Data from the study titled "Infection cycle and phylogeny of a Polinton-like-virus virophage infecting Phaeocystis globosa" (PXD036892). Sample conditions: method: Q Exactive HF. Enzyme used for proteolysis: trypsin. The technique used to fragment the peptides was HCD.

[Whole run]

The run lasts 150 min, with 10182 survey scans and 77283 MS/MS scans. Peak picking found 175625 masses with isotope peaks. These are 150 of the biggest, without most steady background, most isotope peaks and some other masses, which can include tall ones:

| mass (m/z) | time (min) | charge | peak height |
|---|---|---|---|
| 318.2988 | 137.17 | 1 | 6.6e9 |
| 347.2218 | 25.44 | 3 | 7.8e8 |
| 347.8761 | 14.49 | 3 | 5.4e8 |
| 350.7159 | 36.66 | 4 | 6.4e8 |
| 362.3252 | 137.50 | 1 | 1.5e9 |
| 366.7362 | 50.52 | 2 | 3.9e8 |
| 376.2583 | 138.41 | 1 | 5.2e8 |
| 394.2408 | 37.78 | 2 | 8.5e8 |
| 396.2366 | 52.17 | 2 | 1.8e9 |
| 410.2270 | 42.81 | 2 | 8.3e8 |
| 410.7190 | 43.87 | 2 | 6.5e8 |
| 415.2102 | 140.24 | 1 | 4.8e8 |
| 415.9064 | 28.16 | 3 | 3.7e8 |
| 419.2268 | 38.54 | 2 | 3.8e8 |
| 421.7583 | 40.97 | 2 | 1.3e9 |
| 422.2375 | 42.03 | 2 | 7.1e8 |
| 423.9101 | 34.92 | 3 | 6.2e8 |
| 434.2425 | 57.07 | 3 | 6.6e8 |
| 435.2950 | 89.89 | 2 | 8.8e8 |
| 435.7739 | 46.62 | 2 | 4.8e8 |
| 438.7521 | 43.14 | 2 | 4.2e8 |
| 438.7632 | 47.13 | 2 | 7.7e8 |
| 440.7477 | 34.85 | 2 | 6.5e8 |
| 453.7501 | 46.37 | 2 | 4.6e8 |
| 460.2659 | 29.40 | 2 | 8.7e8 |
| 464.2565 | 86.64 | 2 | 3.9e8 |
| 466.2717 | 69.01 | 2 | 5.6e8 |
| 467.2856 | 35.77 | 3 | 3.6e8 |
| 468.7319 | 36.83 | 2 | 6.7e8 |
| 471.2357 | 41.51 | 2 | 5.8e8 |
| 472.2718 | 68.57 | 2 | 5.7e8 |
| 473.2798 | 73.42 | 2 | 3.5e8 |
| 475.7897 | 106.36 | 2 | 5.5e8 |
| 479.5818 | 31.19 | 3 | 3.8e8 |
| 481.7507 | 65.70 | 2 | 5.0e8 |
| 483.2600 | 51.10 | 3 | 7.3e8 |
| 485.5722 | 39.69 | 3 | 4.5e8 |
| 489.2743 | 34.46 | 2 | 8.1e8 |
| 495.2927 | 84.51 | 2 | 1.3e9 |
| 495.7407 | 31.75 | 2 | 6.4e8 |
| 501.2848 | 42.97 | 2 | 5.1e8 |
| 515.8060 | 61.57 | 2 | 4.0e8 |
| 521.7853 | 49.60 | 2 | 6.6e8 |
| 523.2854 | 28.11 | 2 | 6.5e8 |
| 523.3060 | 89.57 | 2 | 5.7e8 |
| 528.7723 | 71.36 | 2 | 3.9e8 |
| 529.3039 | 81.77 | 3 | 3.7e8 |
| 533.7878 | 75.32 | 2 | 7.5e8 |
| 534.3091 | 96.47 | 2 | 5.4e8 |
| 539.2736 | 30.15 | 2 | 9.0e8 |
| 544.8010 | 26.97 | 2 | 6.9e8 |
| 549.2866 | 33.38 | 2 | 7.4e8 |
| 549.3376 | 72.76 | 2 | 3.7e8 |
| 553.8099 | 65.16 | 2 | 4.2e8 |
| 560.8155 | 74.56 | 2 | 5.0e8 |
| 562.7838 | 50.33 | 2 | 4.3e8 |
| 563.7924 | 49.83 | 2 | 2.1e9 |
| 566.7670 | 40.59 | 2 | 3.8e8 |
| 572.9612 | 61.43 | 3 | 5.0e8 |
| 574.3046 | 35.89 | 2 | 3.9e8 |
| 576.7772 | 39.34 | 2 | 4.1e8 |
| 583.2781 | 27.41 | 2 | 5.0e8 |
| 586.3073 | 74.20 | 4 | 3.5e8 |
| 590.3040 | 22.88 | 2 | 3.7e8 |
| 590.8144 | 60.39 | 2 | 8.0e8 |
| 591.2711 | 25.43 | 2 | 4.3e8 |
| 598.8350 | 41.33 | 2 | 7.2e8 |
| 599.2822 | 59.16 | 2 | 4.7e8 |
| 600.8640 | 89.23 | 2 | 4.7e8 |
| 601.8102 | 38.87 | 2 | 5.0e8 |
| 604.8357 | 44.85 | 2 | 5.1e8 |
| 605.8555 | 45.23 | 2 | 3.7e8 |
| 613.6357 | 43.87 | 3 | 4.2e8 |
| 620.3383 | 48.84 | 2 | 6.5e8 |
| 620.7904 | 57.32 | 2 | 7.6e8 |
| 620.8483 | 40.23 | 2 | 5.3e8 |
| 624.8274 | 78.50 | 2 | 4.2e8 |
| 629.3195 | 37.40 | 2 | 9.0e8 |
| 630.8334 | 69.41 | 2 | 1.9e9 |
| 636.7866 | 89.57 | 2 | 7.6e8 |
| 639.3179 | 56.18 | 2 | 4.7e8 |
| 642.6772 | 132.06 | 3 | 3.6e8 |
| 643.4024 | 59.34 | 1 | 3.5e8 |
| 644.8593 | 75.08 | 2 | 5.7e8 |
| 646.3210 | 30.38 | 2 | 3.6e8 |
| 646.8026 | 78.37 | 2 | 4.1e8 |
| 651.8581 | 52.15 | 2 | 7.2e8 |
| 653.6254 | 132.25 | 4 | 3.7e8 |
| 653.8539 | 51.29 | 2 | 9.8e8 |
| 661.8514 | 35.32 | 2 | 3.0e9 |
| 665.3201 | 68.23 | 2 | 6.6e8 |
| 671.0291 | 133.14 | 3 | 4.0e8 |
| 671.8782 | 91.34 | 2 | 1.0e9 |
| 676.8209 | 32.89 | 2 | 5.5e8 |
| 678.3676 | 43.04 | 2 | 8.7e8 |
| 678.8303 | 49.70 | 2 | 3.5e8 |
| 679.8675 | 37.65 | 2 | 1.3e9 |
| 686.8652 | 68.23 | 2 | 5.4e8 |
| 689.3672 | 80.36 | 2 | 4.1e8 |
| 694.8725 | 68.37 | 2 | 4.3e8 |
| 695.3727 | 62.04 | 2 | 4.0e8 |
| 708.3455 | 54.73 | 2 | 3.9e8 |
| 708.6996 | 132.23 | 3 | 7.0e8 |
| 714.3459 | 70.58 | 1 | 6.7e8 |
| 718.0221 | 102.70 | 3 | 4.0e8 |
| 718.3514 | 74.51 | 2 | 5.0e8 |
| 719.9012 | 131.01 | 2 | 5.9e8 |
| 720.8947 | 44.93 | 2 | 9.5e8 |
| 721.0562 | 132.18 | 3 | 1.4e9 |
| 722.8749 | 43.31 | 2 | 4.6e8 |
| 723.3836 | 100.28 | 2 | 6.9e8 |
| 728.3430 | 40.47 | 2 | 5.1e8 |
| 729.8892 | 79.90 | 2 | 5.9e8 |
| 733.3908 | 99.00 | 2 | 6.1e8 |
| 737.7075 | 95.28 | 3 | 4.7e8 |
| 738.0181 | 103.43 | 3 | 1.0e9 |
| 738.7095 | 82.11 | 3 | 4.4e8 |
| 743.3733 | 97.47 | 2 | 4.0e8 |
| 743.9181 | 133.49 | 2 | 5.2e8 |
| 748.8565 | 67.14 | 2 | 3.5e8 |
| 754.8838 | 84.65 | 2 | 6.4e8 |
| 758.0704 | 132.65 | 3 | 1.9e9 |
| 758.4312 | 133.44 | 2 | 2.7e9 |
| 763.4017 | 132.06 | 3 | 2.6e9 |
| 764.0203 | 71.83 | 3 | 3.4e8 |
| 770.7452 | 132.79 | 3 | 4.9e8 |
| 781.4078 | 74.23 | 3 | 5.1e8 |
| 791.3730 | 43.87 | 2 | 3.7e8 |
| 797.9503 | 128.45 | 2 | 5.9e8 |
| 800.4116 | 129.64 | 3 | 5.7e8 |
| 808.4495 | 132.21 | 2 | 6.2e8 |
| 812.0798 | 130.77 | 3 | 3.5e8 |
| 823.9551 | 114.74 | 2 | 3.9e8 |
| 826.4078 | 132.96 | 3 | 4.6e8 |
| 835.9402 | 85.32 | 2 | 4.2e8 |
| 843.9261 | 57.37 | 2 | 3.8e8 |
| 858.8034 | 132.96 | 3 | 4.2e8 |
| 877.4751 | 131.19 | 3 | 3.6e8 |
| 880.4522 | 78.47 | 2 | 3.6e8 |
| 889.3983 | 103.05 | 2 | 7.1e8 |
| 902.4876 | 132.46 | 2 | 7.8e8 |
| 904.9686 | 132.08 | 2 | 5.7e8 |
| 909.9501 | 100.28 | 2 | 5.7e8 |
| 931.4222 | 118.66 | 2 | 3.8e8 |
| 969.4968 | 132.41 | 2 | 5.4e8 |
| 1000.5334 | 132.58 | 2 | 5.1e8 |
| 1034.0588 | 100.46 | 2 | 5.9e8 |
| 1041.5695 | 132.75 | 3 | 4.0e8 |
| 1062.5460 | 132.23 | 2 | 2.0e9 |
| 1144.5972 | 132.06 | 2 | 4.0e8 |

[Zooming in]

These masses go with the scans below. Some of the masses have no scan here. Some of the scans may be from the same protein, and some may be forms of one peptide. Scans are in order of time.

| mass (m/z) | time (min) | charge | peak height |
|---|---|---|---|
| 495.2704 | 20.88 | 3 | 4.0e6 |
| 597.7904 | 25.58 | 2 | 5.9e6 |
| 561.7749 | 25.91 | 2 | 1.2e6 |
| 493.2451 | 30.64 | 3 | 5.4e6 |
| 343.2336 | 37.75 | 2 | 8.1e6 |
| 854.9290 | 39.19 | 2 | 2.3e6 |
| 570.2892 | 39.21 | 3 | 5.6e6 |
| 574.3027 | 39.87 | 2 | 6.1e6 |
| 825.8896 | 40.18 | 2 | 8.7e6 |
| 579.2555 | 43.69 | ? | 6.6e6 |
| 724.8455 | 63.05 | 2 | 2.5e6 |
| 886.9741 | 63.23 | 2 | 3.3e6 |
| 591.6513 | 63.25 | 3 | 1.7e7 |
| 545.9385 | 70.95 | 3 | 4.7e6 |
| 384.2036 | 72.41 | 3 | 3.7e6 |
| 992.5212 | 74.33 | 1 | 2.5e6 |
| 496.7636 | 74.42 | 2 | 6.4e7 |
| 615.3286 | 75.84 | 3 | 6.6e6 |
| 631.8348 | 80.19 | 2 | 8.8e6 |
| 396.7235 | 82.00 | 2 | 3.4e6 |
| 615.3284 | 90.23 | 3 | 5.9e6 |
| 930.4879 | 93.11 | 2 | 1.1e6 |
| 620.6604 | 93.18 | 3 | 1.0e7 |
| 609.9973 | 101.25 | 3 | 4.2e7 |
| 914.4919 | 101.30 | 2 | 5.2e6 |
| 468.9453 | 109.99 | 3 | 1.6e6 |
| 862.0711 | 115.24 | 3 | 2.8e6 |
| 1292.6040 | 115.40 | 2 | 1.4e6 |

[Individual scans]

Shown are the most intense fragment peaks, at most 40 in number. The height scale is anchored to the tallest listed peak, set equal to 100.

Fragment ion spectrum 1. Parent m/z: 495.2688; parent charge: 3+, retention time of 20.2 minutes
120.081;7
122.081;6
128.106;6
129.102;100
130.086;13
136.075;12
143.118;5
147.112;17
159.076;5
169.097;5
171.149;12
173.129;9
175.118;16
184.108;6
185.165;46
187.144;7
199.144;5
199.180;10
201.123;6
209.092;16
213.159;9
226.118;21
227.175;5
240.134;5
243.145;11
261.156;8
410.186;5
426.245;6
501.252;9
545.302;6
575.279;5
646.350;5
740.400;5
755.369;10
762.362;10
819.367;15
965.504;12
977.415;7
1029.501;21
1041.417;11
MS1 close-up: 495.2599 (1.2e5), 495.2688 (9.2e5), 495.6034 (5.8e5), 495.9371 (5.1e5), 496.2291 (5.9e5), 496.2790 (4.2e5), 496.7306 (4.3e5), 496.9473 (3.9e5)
Identified fragments: no ion series assigned
Ranking: unassigned

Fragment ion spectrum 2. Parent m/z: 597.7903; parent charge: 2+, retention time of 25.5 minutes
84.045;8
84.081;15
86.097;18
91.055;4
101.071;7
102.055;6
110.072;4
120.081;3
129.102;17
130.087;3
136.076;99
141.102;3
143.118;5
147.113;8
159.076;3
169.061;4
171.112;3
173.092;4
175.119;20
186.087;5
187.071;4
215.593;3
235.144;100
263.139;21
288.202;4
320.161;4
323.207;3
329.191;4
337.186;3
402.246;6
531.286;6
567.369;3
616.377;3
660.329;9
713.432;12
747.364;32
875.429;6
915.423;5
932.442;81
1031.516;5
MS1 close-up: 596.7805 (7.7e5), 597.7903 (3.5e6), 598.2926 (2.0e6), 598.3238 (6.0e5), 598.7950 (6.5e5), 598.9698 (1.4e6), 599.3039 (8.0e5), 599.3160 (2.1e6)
Identified fragments: y1 +R at 175.119, y2 +I at 288.202, y3 +N at 402.246, y4 +E at 531.286, y5 +E at 660.329, y6 +S at 747.364, y7 +Q at 875.429, y8 +G at 932.442, y9 +V at 1031.516, b2 +YV at 263.139, b3 +G at 320.161, y8-NH3 at 915.423, a2 at 235.144, int. GQ at 186.087, imm. E-H2O at 84.045, imm. L/I at 86.097, imm. Q at 101.071, imm. E at 102.055, imm. Y at 136.076
Ranking:
* YVGQSEENIR (99%)

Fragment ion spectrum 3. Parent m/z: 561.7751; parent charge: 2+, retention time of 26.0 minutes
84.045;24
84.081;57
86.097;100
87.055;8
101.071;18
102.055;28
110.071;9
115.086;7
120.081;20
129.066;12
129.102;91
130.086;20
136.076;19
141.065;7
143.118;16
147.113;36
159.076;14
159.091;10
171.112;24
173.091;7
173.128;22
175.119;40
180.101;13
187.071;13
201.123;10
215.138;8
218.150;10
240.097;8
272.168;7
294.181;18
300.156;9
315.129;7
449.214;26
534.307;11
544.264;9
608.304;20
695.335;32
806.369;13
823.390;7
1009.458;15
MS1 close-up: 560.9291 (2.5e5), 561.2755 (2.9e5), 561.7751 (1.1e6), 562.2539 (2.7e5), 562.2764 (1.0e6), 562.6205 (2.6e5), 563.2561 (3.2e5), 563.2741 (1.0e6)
Identified fragments: y1 +K at 147.113, y2 +F at 294.181, y6 at 608.304, y7 +S at 695.335, y8 +Q at 823.390, y10 +GE at 1009.458, b2 +LG at 171.112, b3 +E at 300.156, y1-H2O at 129.102, y1-NH3 at 130.086, y8-NH3 at 806.369, a2 at 143.118, int. GEQ at 315.129, imm. E-H2O at 84.045, imm. K-NH3 at 84.081, imm. L/I at 86.097, imm. Q at 101.071, imm. E at 102.055, imm. F at 120.081
Ranking:
* LGEQSGGAEFK (99%)

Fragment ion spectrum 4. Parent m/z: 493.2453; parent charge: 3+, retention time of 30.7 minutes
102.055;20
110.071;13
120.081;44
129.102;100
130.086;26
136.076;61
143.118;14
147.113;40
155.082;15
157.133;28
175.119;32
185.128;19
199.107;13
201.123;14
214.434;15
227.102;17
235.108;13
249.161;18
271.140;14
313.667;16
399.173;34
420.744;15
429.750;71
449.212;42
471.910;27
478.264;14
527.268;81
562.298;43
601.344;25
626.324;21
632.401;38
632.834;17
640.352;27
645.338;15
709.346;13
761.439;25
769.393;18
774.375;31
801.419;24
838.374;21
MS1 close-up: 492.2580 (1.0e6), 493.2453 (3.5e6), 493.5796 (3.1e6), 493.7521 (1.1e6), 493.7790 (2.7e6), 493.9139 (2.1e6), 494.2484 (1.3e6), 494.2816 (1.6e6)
Identified fragments: no ion series assigned
Ranking: none found

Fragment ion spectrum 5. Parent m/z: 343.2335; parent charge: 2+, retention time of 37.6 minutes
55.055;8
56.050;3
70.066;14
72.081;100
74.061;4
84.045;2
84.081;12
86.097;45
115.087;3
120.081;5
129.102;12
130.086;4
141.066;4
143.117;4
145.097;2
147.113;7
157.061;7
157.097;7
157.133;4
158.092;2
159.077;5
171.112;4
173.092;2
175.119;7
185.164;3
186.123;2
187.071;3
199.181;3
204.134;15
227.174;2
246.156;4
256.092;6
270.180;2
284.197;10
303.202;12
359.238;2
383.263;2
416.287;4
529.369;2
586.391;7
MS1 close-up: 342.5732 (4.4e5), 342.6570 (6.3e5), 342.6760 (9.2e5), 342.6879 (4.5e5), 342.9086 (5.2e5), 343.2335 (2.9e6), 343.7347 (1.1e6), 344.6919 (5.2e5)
Identified fragments: y1 +K at 147.113, y2 +G at 204.134, y3 +V at 303.202, y4 +L at 416.287, y5 +L at 529.369, y6 +G at 586.391, b2 +VG at 157.097, b3 +L at 270.180, b4 +L at 383.263, y1-NH3 at 130.086, y2-H2O at 186.123, a2 at 129.102, int. GL-CO at 143.117, int. GL at 171.112, int. LL-CO at 199.181, int. LL at 227.174, int. GLL at 284.197, imm. V at 72.081, imm. K-NH3 at 84.081, imm. L/I at 86.097
Ranking:
* VGLLVGK (99%)

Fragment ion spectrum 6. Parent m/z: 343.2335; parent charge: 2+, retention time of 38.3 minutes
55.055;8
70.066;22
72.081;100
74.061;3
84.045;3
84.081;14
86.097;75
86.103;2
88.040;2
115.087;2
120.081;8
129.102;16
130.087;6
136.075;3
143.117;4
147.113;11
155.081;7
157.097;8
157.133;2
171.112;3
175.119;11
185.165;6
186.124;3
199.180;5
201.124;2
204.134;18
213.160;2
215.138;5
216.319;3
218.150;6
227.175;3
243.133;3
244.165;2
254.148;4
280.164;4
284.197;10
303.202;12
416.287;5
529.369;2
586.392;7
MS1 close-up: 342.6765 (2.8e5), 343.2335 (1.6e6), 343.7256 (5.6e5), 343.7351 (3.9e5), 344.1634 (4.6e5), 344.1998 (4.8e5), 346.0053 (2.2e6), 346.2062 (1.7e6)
Same precursor as scan 5. Recurring here: scan 5's b2, y1, y2, y3, y4, y5 and y6.
Identified fragments: y1 +K at 147.113, y2 +G at 204.134, y3 +V at 303.202, y4 +L at 416.287, y5 +L at 529.369, y6 +G at 586.392, b2 +VG at 157.097, y1-NH3 at 130.087, y2-H2O at 186.124, a2 at 129.102, int. GL-CO at 143.117, int. GL at 171.112, int. LV-CO at 185.165, int. LL-CO at 199.180, int. LV at 213.160, int. LL at 227.175, int. GLL at 284.197, imm. V at 72.081, imm. K-NH3 at 84.081, imm. L/I at 86.097
Ranking:
* VGLLVGK (99%)

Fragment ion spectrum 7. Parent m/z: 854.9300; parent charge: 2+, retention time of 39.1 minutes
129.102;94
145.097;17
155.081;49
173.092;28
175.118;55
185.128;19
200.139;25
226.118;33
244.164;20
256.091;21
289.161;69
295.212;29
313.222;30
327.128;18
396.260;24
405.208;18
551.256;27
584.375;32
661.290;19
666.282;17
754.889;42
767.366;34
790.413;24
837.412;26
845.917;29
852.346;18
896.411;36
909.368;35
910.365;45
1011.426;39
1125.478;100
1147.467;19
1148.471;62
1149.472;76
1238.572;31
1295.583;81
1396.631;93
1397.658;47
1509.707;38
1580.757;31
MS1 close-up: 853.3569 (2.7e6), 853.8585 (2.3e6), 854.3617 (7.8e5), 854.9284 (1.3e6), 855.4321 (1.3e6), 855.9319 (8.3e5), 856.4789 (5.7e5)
Identified fragments: y1 +R at 175.118, y3 +TE at 405.208, y6 +YQA at 767.366, y7 +E at 896.411, y8 +D at 1011.426, y9 +N at 1125.478, y10 +I at 1238.572, y11 +G at 1295.583, y12 +T at 1396.631, y13 +L at 1509.707, y14 +A at 1580.757, b2 +KA at 200.139, b3 +L at 313.222, b6 +TGI at 584.375, b3-H2O at 295.212, b4-H2O at 396.260, precursor-H2O 2+ at 845.917, int. AT-CO at 145.097, int. AT-H2O at 155.081, int. AT at 173.092, int. AL at 185.128
Ranking:
* KALTGINDEYQATER (99%)

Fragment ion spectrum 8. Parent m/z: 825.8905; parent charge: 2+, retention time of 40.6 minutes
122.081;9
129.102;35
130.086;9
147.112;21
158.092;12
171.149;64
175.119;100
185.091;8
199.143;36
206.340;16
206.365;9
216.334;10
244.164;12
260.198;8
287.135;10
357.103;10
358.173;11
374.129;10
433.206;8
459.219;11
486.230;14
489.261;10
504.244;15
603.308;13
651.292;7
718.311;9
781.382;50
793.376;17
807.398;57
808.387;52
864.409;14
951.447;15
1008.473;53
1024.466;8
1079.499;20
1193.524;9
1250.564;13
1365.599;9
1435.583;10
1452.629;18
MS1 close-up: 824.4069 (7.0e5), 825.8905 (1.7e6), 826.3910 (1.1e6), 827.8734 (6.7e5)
Identified fragments: no ion series assigned
Ranking: no confident match

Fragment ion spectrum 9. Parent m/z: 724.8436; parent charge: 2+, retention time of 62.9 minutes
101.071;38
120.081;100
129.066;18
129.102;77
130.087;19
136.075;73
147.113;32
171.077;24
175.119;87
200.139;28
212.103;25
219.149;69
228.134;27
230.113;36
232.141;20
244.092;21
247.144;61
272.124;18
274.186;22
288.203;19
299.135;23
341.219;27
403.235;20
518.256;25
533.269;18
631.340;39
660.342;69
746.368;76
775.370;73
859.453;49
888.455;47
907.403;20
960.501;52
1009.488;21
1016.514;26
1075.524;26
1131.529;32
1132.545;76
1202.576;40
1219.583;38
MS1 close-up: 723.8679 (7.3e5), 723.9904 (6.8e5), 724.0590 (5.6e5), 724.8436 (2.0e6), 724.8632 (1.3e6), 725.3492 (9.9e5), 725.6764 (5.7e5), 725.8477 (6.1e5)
Identified fragments: no ion series assigned
Ranking: unidentified

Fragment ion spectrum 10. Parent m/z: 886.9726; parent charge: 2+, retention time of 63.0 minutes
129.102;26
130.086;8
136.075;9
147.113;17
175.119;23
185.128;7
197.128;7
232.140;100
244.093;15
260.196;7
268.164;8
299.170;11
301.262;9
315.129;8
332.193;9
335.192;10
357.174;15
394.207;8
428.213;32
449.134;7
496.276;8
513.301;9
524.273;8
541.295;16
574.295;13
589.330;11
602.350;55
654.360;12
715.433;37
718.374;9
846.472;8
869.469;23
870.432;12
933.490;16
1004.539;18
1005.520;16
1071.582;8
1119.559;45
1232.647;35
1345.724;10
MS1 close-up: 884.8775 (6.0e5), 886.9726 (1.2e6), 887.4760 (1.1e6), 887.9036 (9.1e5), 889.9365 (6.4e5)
Identified fragments: y1 +K at 147.113, y2 +I at 260.196, y6 at 589.330, y7 +E at 718.374, y8 +K at 846.472, y9 +S at 933.490, y10 +A at 1004.539, y11 +D at 1119.559, y12 +I at 1232.647, y13 +L at 1345.724, b2 +LA at 185.128, b3 +N at 299.170, b4 +E at 428.213, b5 +L at 541.295, y1-H2O at 129.102, y1-NH3 at 130.086, b5-NH3 at 524.273, a5 at 513.301, int. ANE at 315.129, int. NEL at 357.174
Ranking:
* LANELIDASKESGNAIK (99%)

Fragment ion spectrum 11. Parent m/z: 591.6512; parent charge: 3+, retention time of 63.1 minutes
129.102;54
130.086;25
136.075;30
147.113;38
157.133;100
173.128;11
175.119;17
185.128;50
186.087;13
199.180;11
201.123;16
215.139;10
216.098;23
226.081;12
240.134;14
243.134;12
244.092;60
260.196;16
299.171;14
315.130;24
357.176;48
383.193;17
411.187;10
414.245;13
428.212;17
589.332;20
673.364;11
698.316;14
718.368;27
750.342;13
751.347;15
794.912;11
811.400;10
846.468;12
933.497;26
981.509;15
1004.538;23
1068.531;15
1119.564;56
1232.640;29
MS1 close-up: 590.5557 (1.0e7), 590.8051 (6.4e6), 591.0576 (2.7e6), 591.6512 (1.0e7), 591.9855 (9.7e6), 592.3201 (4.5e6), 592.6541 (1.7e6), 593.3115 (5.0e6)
Same neutral mass as scan 10, in a different charge state and at about the same time. Recurring here: scan 10's y2, y6, y7, y8, y9, y10, y11 and y12.
Identified fragments: y1 +K at 147.113, y2 +I at 260.196, y6 at 589.332, y7 +E at 718.368, y8 +K at 846.468, y9 +S at 933.497, y10 +A at 1004.538, y11 +D at 1119.564, y12 +I at 1232.640, y13 2+ +L at 673.364, y15 2+ +NE at 794.912, b2 +LA at 185.128, b3 +N at 299.171, b4 +E at 428.212, y1-H2O at 129.102, y1-NH3 at 130.086, b4-NH3 at 411.187, a2 at 157.133, int. AN at 186.087, int. EL-CO at 215.139, int. NE-CO at 216.098, int. NE-H2O at 226.081, int. EL at 243.134, int. NE at 244.092, int. ANE at 315.130, int. NEL at 357.176
Ranking:
* LANELIDASKESGNAIK (99%)

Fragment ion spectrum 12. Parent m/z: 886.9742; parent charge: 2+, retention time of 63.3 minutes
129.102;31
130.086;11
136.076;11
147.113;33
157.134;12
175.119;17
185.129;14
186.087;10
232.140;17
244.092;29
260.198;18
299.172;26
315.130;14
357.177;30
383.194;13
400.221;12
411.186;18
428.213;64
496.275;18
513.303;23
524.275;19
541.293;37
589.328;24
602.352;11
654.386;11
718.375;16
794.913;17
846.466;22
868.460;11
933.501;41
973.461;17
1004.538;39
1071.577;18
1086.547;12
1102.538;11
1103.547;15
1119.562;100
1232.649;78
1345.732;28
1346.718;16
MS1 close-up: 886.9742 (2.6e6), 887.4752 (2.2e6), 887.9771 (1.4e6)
Same neutral mass as scan 11, in a different charge state and at about the same time. Shared peaks include that scan's y6, y7, y8, y9, y10, y11, y12 and y15 2+.
Identified fragments: y1 +K at 147.113, y2 +I at 260.198, y6 at 589.328, y7 +E at 718.375, y8 +K at 846.466, y9 +S at 933.501, y10 +A at 1004.538, y11 +D at 1119.562, y12 +I at 1232.649, y13 +L at 1345.732, y15 2+ +NE at 794.913, b2 +LA at 185.129, b3 +N at 299.172, b4 +E at 428.213, b5 +L at 541.293, b6 +I at 654.386, y1-H2O at 129.102, y1-NH3 at 130.086, y11-NH3 at 1102.538, b4-NH3 at 411.186, b5-NH3 at 524.275, a2 at 157.134, a4 at 400.221, a5 at 513.303, int. AN at 186.087, int. NE at 244.092, int. ANE at 315.130, int. NEL at 357.177
Ranking:
* LANELIDASKESGNAIK (99%)

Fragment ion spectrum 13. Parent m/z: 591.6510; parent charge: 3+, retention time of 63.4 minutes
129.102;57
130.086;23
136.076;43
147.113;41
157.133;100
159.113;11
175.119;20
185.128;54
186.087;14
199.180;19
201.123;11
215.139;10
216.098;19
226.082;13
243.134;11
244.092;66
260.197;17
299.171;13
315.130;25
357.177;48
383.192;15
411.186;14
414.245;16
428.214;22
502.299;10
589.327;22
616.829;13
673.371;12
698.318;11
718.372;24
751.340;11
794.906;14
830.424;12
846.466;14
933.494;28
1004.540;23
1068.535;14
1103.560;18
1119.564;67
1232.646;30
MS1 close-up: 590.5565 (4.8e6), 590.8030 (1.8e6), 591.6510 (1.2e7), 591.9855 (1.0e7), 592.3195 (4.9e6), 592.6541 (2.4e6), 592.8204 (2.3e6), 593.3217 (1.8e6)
Same neutral mass as scan 10, at another charge and at about the same time. The peaks in common include scan 10's y2, y6, y7, y8, y9, y10, y11 and y12.
Identified fragments: y1 +K at 147.113, y2 +I at 260.197, y5 +GNA at 502.299, y6 +S at 589.327, y7 +E at 718.372, y8 +K at 846.466, y9 +S at 933.494, y10 +A at 1004.540, y11 +D at 1119.564, y12 +I at 1232.646, y12 2+ at 616.829, y13 2+ +L at 673.371, y15 2+ +NE at 794.906, y16 2+ +A at 830.424, b2 +LA at 185.128, b3 +N at 299.171, b4 +E at 428.214, y1-H2O at 129.102, y1-NH3 at 130.086, b4-NH3 at 411.186, a2 at 157.133, int. AN at 186.087, int. EL-CO at 215.139, int. NE-CO at 216.098, int. NE-H2O at 226.082, int. EL at 243.134, int. NE at 244.092, int. ANE at 315.130, int. NEL at 357.177
Ranking:
* LANELIDASKESGNAIK (99%)

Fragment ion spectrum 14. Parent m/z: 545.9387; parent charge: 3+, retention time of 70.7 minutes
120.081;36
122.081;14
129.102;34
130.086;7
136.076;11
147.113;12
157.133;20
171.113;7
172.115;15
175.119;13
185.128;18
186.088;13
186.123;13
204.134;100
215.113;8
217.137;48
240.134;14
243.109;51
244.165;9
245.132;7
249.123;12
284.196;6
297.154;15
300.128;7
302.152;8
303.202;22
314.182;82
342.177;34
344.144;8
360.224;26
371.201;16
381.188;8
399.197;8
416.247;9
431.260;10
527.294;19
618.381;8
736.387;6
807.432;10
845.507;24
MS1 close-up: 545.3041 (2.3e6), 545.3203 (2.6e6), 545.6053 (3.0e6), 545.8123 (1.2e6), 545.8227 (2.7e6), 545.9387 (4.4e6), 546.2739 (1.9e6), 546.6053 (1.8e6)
Identified fragments: no ion series assigned
Ranking: unassigned

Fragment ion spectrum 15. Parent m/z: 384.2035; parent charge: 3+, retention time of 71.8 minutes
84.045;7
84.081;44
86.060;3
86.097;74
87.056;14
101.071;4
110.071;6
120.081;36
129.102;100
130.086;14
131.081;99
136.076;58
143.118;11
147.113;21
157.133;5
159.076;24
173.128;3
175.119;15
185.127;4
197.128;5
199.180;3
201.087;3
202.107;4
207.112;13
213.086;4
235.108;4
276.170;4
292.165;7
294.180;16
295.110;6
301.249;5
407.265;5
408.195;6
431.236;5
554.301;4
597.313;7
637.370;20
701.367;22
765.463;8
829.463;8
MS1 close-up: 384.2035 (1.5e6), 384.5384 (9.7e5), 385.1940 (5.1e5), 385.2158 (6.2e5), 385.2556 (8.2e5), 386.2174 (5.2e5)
Identified fragments: y1 +K at 147.113, y2 +F at 294.180, y3 +I at 407.265, y4 +M(ox) at 554.301, y5 +F at 701.367, y6 +K at 829.463, b2 +SA at 159.076, y1-H2O at 129.102, y1-NH3 at 130.086, y2-H2O at 276.170, y5-CH4SO at 637.370, y6-CH4SO at 765.463, a2 at 131.081, int. AY-CO at 207.112, int. AY at 235.108, int. YK at 292.165, int. FM(ox) at 295.110, int. FM(ox)I at 408.195, imm. K-NH3 at 84.081, imm. L/I at 86.097, imm. F at 120.081, imm. Y at 136.076
Ranking:
* SAYKFM(ox)IFK (99%)

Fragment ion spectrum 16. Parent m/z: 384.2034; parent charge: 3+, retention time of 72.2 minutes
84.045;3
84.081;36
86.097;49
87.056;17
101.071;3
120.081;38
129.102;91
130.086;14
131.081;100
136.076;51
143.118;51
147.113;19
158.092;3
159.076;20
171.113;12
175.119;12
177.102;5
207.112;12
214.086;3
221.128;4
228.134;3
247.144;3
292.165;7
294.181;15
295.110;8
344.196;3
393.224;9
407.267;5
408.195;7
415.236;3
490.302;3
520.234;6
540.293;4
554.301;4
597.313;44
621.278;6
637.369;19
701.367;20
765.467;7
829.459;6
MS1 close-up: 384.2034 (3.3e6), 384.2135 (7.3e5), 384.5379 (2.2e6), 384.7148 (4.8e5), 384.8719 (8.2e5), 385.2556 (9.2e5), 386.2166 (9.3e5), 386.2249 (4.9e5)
The same precursor as scan 15 and at about the same time. Recurring here: that scan's b2, y1, y2, y3, y4, y5 and y6.
Identified fragments: y1 +K at 147.113, y2 +F at 294.181, y3 +I at 407.267, y4 +M(ox) at 554.301, y5 +F at 701.367, y6 +K at 829.459, y6 2+ at 415.236, b2 +SA at 159.076, y1-H2O at 129.102, y1-NH3 at 130.086, y4-CH4SO at 490.302, y5-CH4SO at 637.369, y6-CH4SO at 765.467, a2 at 131.081, int. YK at 292.165, int. FM(ox) at 295.110, int. FM(ox)I at 408.195, imm. K-NH3 at 84.081, imm. L/I at 86.097, imm. F at 120.081, imm. Y at 136.076
Ranking:
* SAYKFM(ox)IFK (99%)
Probable co-eluting peptide: GLGFFAR (2+), giving b2 at 171.113, y1 at 175.119, b3 at 228.134, y3 at 393.224, y4 at 540.293, y5 at 597.313

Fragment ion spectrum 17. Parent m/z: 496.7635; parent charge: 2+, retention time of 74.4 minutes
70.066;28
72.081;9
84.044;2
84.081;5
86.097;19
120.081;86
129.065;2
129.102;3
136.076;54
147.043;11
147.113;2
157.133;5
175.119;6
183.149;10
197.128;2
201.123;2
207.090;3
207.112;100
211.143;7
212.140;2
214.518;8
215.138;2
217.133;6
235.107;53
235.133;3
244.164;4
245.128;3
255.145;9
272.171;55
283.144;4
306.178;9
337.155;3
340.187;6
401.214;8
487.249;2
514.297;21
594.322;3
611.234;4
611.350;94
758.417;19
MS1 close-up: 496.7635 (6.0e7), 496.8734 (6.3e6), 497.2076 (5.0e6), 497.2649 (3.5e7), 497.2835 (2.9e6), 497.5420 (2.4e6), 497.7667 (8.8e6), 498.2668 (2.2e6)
Identified fragments: y1 +R at 175.119, y2 +P at 272.171, y3 +E at 401.214, y4 +L at 514.297, y5 +P at 611.350, y5 2+ at 306.178, y6 +F at 758.417, b2 +AY at 235.107, y2-NH3 at 255.145, y5-NH3 at 594.322, a2 at 207.112, int. PL-CO at 183.149, int. PL at 211.143, int. FP-CO at 217.133, int. FP at 245.128, int. PLE at 340.187, imm. P at 70.066, imm. E-H2O at 84.044, imm. L/I at 86.097, imm. F at 120.081, imm. Y at 136.076
Ranking:
* AYFPLEPR (99%)

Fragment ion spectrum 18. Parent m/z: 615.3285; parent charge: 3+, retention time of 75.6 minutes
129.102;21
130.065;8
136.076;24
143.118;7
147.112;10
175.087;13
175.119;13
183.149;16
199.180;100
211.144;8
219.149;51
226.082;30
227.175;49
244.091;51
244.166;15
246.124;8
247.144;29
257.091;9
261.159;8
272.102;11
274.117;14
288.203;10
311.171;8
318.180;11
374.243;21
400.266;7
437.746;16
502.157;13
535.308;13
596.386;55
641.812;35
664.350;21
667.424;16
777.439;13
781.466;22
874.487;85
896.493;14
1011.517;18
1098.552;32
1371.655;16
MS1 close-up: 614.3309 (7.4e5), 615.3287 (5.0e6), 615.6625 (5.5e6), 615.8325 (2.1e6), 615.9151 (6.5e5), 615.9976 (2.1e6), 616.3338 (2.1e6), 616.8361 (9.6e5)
Identified fragments: y1 +K at 147.112, y2 +P at 244.166, y3 +R at 400.266, y5 +PV at 596.386, y6 +A at 667.424, y7 +N at 781.466, y8 +D at 896.493, y9 +D at 1011.517, y10 +S at 1098.552, y12 +AW(ox) at 1371.655, b2 +LI at 227.175, b3 +F at 374.243, y1-H2O at 129.102, y11-H2O 2+ at 641.812, a2 at 199.180, int. FV-CO at 219.149, int. AW(ox)-CO at 246.124, int. FV at 247.144, int. IF at 261.159, int. AW(ox) at 274.117, int. FVA at 318.180
Ranking:
* LIFVAW(ox)SDDNAPVRPK (75%)

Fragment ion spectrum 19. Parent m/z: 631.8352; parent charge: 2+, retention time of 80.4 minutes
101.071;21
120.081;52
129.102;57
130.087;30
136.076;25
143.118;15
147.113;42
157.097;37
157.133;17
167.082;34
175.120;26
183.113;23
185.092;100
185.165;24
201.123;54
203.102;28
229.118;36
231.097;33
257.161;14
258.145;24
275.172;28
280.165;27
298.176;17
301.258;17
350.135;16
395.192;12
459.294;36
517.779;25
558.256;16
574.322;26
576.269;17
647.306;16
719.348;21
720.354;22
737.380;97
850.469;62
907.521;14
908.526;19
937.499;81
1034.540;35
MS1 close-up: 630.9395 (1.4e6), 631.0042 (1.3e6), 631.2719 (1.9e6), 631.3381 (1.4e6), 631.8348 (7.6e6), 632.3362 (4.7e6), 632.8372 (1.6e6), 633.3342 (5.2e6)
Identified fragments: y1 +K at 147.113, y2 +Q at 275.172, y4 +AI at 459.294, y5 +D at 574.322, y6 +Y at 737.380, y7 +I at 850.469, y8 +S at 937.499, y9 +P at 1034.540, y9 2+ at 517.779, b2 +LD at 229.118, y1-H2O at 129.102, y1-NH3 at 130.087, y2-H2O at 257.161, y2-NH3 at 258.145, y6-NH3 at 720.354, b4-H2O at 395.192, a2 at 201.123, a3 at 298.176, int. PS-CO at 157.097, int. PS-H2O at 167.082, int. PS at 185.092, int. YDA at 350.135, int. PSIYD at 576.269, int. PSIYDA at 647.306, imm. Q at 101.071, imm. Y at 136.076
Ranking:
* LDPSIYDAIQK (99%)

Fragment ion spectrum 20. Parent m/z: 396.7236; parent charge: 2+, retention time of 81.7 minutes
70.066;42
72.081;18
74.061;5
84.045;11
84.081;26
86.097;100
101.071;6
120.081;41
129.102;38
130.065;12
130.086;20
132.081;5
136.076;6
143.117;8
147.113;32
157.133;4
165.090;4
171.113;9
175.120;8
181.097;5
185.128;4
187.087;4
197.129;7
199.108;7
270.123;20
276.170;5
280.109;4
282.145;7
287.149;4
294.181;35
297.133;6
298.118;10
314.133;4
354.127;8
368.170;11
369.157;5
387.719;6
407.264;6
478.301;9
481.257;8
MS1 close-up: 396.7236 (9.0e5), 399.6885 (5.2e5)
Identified fragments: no ion series assigned
Ranking: unknown

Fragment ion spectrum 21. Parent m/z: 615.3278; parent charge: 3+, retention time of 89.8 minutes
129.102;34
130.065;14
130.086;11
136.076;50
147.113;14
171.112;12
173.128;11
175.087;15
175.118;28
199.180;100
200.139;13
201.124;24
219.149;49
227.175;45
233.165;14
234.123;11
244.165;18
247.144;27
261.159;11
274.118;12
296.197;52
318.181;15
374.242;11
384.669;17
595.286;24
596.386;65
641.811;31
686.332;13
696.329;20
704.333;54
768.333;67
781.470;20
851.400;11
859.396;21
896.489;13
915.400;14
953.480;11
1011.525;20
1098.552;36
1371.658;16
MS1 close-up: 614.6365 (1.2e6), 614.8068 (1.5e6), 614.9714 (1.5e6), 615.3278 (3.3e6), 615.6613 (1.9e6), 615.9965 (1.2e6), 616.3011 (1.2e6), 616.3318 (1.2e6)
Identified fragments: y1 +K at 147.113, y2 +P at 244.165, y5 +PVR at 596.386, y7 +NA at 781.470, y8 +D at 896.489, y9 +D at 1011.525, y10 +S at 1098.552, y12 +AW(ox) at 1371.658, y12 2+ at 686.332, b2 +LI at 227.175, b3 +F at 374.242, y1-H2O at 129.102, y1-NH3 at 130.086, y11-H2O 2+ at 641.811, a2 at 199.180, int. FVA at 318.181
Ranking:
* LIFVAW(ox)SDDNAPVRPK (75%)

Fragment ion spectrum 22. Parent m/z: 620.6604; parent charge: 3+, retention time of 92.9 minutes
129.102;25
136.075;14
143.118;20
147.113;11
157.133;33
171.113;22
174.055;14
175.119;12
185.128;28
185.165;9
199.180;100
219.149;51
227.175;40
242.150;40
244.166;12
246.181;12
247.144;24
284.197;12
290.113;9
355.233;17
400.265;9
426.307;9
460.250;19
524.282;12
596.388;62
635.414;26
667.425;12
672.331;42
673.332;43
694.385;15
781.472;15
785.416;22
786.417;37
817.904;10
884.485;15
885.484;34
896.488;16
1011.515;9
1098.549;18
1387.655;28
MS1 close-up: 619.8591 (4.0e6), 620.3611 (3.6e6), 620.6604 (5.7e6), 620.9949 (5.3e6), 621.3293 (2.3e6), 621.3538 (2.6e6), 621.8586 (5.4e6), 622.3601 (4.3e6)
Identified fragments: y1 +K at 147.113, y2 +P at 244.166, y3 +R at 400.265, y5 +PV at 596.388, y6 +A at 667.425, y7 +N at 781.472, y8 +D at 896.488, y9 +D at 1011.515, y10 +S at 1098.549, y12 +AW(diox) at 1387.655, b2 +LI at 227.175, y1-H2O at 129.102, a2 at 199.180
Ranking:
* LIFVAW(diox)SDDNAPVRPK (85%)

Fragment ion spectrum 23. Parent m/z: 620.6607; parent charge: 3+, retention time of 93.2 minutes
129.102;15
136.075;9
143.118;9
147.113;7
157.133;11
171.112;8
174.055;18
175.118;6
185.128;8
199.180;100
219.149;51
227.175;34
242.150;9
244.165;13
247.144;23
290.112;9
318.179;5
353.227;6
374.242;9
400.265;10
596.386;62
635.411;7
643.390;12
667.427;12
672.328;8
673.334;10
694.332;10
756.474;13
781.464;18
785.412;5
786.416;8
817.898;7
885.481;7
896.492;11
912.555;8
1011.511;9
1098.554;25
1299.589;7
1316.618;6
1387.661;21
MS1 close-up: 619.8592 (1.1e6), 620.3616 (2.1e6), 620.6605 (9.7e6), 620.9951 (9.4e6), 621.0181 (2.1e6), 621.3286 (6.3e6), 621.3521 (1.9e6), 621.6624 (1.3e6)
Same precursor as scan 22 and at about the same time. Recurring here: that scan's y3, y5, y6, y7, y8, y9, y10 and y12.
Identified fragments: y1 +K at 147.113, y2 +P at 244.165, y3 +R at 400.265, y5 +PV at 596.386, y6 +A at 667.427, y7 +N at 781.464, y8 +D at 896.492, y9 +D at 1011.511, y10 +S at 1098.554, y11 +W(diox) at 1316.618, y12 +A at 1387.661, y12 2+ at 694.332, b2 +LI at 227.175, b3 +F at 374.242, y1-H2O at 129.102, y11-NH3 at 1299.589, a2 at 199.180, int. VA-CO at 143.118, int. VA at 171.112, int. FV-CO at 219.149, int. FV at 247.144, int. AW(diox) at 290.112, int. FVA at 318.179, int. PVR at 353.227
Ranking:
* LIFVAW(diox)SDDNAPVRPK (90%)

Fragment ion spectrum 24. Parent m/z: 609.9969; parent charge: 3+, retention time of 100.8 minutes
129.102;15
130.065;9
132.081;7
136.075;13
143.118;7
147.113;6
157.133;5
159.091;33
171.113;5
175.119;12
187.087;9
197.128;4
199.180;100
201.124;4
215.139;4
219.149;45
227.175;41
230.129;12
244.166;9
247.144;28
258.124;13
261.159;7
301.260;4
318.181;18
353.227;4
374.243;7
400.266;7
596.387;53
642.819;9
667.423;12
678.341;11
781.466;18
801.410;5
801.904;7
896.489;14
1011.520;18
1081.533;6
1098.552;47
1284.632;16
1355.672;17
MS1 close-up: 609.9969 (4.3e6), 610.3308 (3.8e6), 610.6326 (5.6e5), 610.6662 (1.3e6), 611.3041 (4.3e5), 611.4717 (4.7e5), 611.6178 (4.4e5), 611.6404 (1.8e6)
Relative to scan 22, the neutral mass is about 31.99 Da lighter. Shared peaks include that scan's y2, y3, y5, y6, y7, y8, y9 and y10. Shifted by that mass: that scan's y12 to 1355.672.
Identified fragments: y1 +K at 147.113, y2 +P at 244.166, y3 +R at 400.266, y5 +PV at 596.387, y6 +A at 667.423, y7 +N at 781.466, y8 +D at 896.489, y9 +D at 1011.520, y10 +S at 1098.552, y11 +W at 1284.632, y11 2+ at 642.819, y12 +A at 1355.672, y12 2+ at 678.341, y14 2+ +FV at 801.410, b2 +LI at 227.175, b3 +F at 374.243, y1-H2O at 129.102, y10-NH3 at 1081.533, a2 at 199.180, int. VA-CO at 143.118, int. VA at 171.113, int. PV at 197.128, int. FV-CO at 219.149, int. AW-CO at 230.129, int. FV at 247.144, int. AW at 258.124, int. IF at 261.159, int. FVA at 318.181, int. PVR at 353.227, imm. W at 159.091
Ranking:
* LIFVAWSDDNAPVRPK (99%)

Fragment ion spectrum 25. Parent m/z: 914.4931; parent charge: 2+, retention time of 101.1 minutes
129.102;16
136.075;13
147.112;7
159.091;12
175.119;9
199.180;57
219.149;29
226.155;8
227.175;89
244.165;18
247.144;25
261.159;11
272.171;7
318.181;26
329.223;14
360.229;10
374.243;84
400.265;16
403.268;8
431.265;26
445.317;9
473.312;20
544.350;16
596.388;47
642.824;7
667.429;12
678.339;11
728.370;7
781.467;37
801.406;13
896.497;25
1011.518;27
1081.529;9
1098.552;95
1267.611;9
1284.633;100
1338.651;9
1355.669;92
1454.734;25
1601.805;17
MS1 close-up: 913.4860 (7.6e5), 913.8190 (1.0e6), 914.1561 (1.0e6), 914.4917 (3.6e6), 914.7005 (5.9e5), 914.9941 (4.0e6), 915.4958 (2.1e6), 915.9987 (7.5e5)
The same neutral mass as scan 24, in a different charge state and at about the same time. Shared peaks include that scan's y8, y9, y10, y11, y11 2+, y12, y12 2+ and y14 2+.
Identified fragments: y1 +K at 147.112, y2 +P at 244.165, y3 +R at 400.265, y5 +PV at 596.388, y6 +A at 667.429, y7 +N at 781.467, y8 +D at 896.497, y9 +D at 1011.518, y10 +S at 1098.552, y11 +W at 1284.633, y11 2+ at 642.824, y12 +A at 1355.669, y12 2+ at 678.339, y13 +V at 1454.734, y14 +F at 1601.805, y14 2+ at 801.406, b2 +LI at 227.175, b3 +F at 374.243, b4 +V at 473.312, b5 +A at 544.350, y1-H2O at 129.102, y2-H2O at 226.155, y10-NH3 at 1081.529, y11-NH3 at 1267.611, y12-NH3 at 1338.651, a2 at 199.180, a4 at 445.317, int. FV-CO at 219.149, int. FV at 247.144, int. IF at 261.159, int. FVA at 318.181, int. IFV at 360.229, int. IFVA at 431.265, imm. W at 159.091
Ranking:
* LIFVAWSDDNAPVRPK (99%)

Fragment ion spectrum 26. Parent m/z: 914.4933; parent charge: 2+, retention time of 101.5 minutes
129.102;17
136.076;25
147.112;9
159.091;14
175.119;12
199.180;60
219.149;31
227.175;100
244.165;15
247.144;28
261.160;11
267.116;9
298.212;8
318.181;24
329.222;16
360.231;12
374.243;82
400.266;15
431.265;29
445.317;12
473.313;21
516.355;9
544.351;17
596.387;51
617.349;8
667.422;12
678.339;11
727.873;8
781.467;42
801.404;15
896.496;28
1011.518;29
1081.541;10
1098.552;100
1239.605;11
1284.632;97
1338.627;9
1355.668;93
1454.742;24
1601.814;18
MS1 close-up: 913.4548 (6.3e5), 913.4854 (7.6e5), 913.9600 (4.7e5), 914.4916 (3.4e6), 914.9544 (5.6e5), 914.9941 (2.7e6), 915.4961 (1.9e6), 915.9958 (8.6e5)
Same precursor as scan 25 and at about the same time. Recurring here: that scan's y9, y10, y11, y12, y12 2+, y13, y14 and y14 2+.
Identified fragments: y1 +K at 147.112, y2 +P at 244.165, y3 +R at 400.266, y5 +PV at 596.387, y6 +A at 667.422, y7 +N at 781.467, y8 +D at 896.496, y9 +D at 1011.518, y10 +S at 1098.552, y11 +W at 1284.632, y12 +A at 1355.668, y12 2+ at 678.339, y13 +V at 1454.742, y13 2+ at 727.873, y14 +F at 1601.814, y14 2+ at 801.404, b2 +LI at 227.175, b3 +F at 374.243, b4 +V at 473.313, b5 +A at 544.351, y1-H2O at 129.102, a2 at 199.180, a4 at 445.317, a5 at 516.355, int. FV-CO at 219.149, int. FV at 247.144, int. IF at 261.160, int. FVA at 318.181, int. IFVA at 431.265, imm. W at 159.091
Ranking:
* LIFVAWSDDNAPVRPK (99%)

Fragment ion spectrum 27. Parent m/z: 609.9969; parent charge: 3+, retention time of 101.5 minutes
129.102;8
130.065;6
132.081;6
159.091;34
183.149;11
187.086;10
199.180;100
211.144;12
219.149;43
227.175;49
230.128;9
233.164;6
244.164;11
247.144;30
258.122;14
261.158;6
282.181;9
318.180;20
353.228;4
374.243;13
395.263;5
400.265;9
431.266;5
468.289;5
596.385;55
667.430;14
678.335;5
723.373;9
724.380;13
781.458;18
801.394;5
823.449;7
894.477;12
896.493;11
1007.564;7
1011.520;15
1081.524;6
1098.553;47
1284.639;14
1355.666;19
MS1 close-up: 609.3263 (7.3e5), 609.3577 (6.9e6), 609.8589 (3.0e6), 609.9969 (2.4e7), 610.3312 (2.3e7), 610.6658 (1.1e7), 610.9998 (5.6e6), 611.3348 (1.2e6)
The same precursor as scan 24. Recurring here: that scan's y7, y8, y9, y10, y11, y12, y12 2+ and y14 2+.
Identified fragments: y2 +PK at 244.164, y3 +R at 400.265, y5 +PV at 596.385, y6 +A at 667.430, y7 +N at 781.458, y8 +D at 896.493, y9 +D at 1011.520, y10 +S at 1098.553, y11 +W at 1284.639, y12 +A at 1355.666, y12 2+ at 678.335, y14 2+ +FV at 801.394, b2 +LI at 227.175, b3 +F at 374.243, y1-H2O at 129.102, y10-NH3 at 1081.524, a2 at 199.180, int. FV-CO at 219.149, int. AW-CO at 230.128, int. IF-CO at 233.164, int. FV at 247.144, int. AW at 258.122, int. IF at 261.158, int. FVA at 318.180, int. PVR at 353.228, int. IFVA at 431.266, imm. W at 159.091
Ranking:
* LIFVAWSDDNAPVRPK (99%)

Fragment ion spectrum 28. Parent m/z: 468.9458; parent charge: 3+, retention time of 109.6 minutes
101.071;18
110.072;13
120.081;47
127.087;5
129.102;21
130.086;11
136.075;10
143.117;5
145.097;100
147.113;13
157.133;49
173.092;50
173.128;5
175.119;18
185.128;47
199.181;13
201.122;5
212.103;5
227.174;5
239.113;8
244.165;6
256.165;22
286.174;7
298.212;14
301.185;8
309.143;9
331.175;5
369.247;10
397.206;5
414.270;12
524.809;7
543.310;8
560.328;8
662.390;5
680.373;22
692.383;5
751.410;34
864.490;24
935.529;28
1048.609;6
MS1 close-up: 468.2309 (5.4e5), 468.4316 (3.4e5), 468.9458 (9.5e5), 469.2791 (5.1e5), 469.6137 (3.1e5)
Identified fragments: y1 +K at 147.113, y2 +P at 244.165, y3 +G at 301.185, y4 +L at 414.270, y5 +E at 543.310, y6 +H at 680.373, y7 +A at 751.410, y8 +L at 864.490, y9 +A at 935.529, y10 +L at 1048.609, y10 2+ at 524.809, y11 2+ +A at 560.328, b2 +TA at 173.092, b3 +L at 286.174, y1-H2O at 129.102, y1-NH3 at 130.086, a2 at 145.097, int. AL-CO at 157.133, int. AL at 185.128, int. ALA at 256.165, int. LAL at 298.212, int. ALAL at 369.247, int. ELGP at 397.206, imm. H at 110.072
Ranking:
* TALALALAHELGPK (99%)

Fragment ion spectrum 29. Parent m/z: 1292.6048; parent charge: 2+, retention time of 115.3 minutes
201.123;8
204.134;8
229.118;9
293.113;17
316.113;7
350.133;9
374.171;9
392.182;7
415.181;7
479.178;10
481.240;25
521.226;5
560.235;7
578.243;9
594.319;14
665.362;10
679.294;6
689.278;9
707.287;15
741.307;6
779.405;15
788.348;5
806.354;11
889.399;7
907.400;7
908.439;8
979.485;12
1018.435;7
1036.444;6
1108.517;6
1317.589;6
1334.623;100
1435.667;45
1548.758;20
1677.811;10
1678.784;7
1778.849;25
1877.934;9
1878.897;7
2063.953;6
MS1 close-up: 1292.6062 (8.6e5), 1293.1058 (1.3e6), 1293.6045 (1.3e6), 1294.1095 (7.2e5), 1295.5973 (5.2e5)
Identified fragments: y2 +GK at 204.134, y5 +GGY at 481.240, y6 +L at 594.319, y7 +A at 665.362, y8 +N at 779.405, y9 +E at 908.439, y10 +A at 979.485, y11 +E at 1108.517, y13 +PE at 1334.623, y14 +T at 1435.667, y15 +L at 1548.758, y16 +E at 1677.811, y17 +T at 1778.849, y18 +V at 1877.934, y20 +GE at 2063.953, b2 +EV at 229.118, b3 +Y at 392.182, b4 +E at 521.226, b5 +G at 578.243, b6 +E at 707.287, b7 +V at 806.354, b8 +T at 907.400, b9 +E at 1036.444, y13-NH3 at 1317.589, b3-H2O at 374.171, b5-H2O at 560.235, b6-H2O at 689.278, b7-H2O at 788.348, b8-H2O at 889.399, b9-H2O at 1018.435, a2 at 201.123, a6 at 679.294, int. YE at 293.113, int. EGE at 316.113, int. YEG at 350.133, int. EGEV at 415.181, int. YEGE at 479.178
Ranking:
* EVYEGEVTELTPEEAENALGGYGK (99%)

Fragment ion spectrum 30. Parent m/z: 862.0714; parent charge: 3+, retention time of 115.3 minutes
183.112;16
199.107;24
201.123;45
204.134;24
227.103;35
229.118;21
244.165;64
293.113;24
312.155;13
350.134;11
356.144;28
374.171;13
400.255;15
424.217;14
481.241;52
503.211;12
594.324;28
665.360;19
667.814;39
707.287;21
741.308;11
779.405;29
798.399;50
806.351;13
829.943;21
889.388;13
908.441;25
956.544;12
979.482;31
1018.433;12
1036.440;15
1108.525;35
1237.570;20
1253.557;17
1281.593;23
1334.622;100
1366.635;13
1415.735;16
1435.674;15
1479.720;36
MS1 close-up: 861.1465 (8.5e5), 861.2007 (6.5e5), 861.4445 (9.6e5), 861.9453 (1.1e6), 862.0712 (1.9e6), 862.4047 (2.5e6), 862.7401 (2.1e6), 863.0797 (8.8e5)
Same neutral mass as scan 29, at another charge and at about the same time. Recurring here: that scan's y6, y7, y8, y9, y10, y11, y13 and y14.
Identified fragments: y2 +GK at 204.134, y4 +GY at 424.217, y5 +G at 481.241, y6 +L at 594.324, y7 +A at 665.360, y8 +N at 779.405, y9 +E at 908.441, y10 +A at 979.482, y11 +E at 1108.525, y12 +E at 1237.570, y13 +P at 1334.622, y13 2+ at 667.814, y14 +T at 1435.674, b2 +EV at 229.118, b6 at 707.287, b7 +V at 806.351, b9 +TE at 1036.440, b3-H2O at 374.171, b4-H2O at 503.211, b8-H2O at 889.388, b9-H2O at 1018.433, a2 at 201.123, int. TP at 199.107, int. PE at 227.103, int. YE at 293.113, int. YEG at 350.134, int. PEE at 356.144
Ranking:
* EVYEGEVTELTPEEAENALGGYGK (99%)

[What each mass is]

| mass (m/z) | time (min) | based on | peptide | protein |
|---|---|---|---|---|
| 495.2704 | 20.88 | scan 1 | unlabelled | - |
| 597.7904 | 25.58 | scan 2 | YVGQSEENIR | Vesicle-fusing ATPase (A0A7S0EUH4) |
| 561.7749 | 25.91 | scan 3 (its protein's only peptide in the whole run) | LGEQSGGAEFK | K Homology domain-containing protein (A0A7S0HKJ3) (rests on one peptide) |
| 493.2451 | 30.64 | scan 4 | unlabelled | - |
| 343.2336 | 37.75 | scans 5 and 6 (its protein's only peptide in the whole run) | VGLLVGK | Uncharacterized protein (A0A7S0ETN4) (rests on one peptide) |
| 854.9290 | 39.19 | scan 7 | KALTGINDEYQATER | ADF-H domain-containing protein (A0A7S0HFZ0) |
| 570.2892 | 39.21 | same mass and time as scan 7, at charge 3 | KALTGINDEYQATER | ADF-H domain-containing protein (A0A7S0HFZ0) |
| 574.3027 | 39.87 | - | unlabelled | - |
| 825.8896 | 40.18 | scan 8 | unlabelled | - |
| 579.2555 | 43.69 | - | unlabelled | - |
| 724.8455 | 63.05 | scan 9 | unlabelled | - |
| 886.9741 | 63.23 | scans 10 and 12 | LANELIDASKESGNAIK | rps7 |
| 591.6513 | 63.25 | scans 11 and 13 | LANELIDASKESGNAIK | rps7 |
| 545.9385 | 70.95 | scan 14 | unlabelled | - |
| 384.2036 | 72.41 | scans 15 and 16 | SAYKFM(ox)IFK | ADF-H domain-containing protein (A0A7S0HFZ0) |
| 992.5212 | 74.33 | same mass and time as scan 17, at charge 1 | AYFPLEPR | Cytochrome-b5 reductase (A0A7S0HJW1) |
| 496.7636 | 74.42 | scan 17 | AYFPLEPR | Cytochrome-b5 reductase (A0A7S0HJW1) |
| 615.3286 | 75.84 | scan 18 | LIFVAW(ox)SDDNAPVRPK (uncertain) | ADF-H domain-containing protein (A0A7S0HFZ0), if the peptide is right |
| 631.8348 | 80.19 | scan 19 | LDPSIYDAIQK | Vesicle-fusing ATPase (A0A7S0EUH4) |
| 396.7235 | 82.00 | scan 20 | unlabelled | - |
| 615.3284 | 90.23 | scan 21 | LIFVAW(ox)SDDNAPVRPK (uncertain) | ADF-H domain-containing protein (A0A7S0HFZ0), if the peptide is right |
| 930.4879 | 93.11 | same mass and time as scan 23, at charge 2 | LIFVAW(diox)SDDNAPVRPK | ADF-H domain-containing protein (A0A7S0HFZ0) |
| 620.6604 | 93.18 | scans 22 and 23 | LIFVAW(diox)SDDNAPVRPK | ADF-H domain-containing protein (A0A7S0HFZ0) |
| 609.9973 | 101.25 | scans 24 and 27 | LIFVAWSDDNAPVRPK | ADF-H domain-containing protein (A0A7S0HFZ0) |
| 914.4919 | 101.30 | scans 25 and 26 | LIFVAWSDDNAPVRPK | ADF-H domain-containing protein (A0A7S0HFZ0) |
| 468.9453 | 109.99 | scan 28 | TALALALAHELGPK | Vesicle-fusing ATPase (A0A7S0EUH4) |
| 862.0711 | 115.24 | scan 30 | EVYEGEVTELTPEEAENALGGYGK | Vesicle-fusing ATPase (A0A7S0EUH4) |
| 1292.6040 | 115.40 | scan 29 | EVYEGEVTELTPEEAENALGGYGK | Vesicle-fusing ATPase (A0A7S0EUH4) |

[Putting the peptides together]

- Scans 2, 19, 28, 29 and 30: 4 peptides of Vesicle-fusing ATPase (PANT1444_LOCUS12954, A0A7S0EUH4, Phaeocystis antarctica). These scans cover residues 293-302, 546-559, 598-621 and 641-651 of its 772 residues.
- Scans 7, 15, 16, 22, 23, 24, 25, 26 and 27: 3 peptides of ADF-H domain-containing protein (PANT1444_LOCUS8595, A0A7S0HFZ0, Phaeocystis antarctica). These scans cover residues 22-30, 82-97 and 109-123 of its 138 residues. Scans 18 and 21 may belong here too.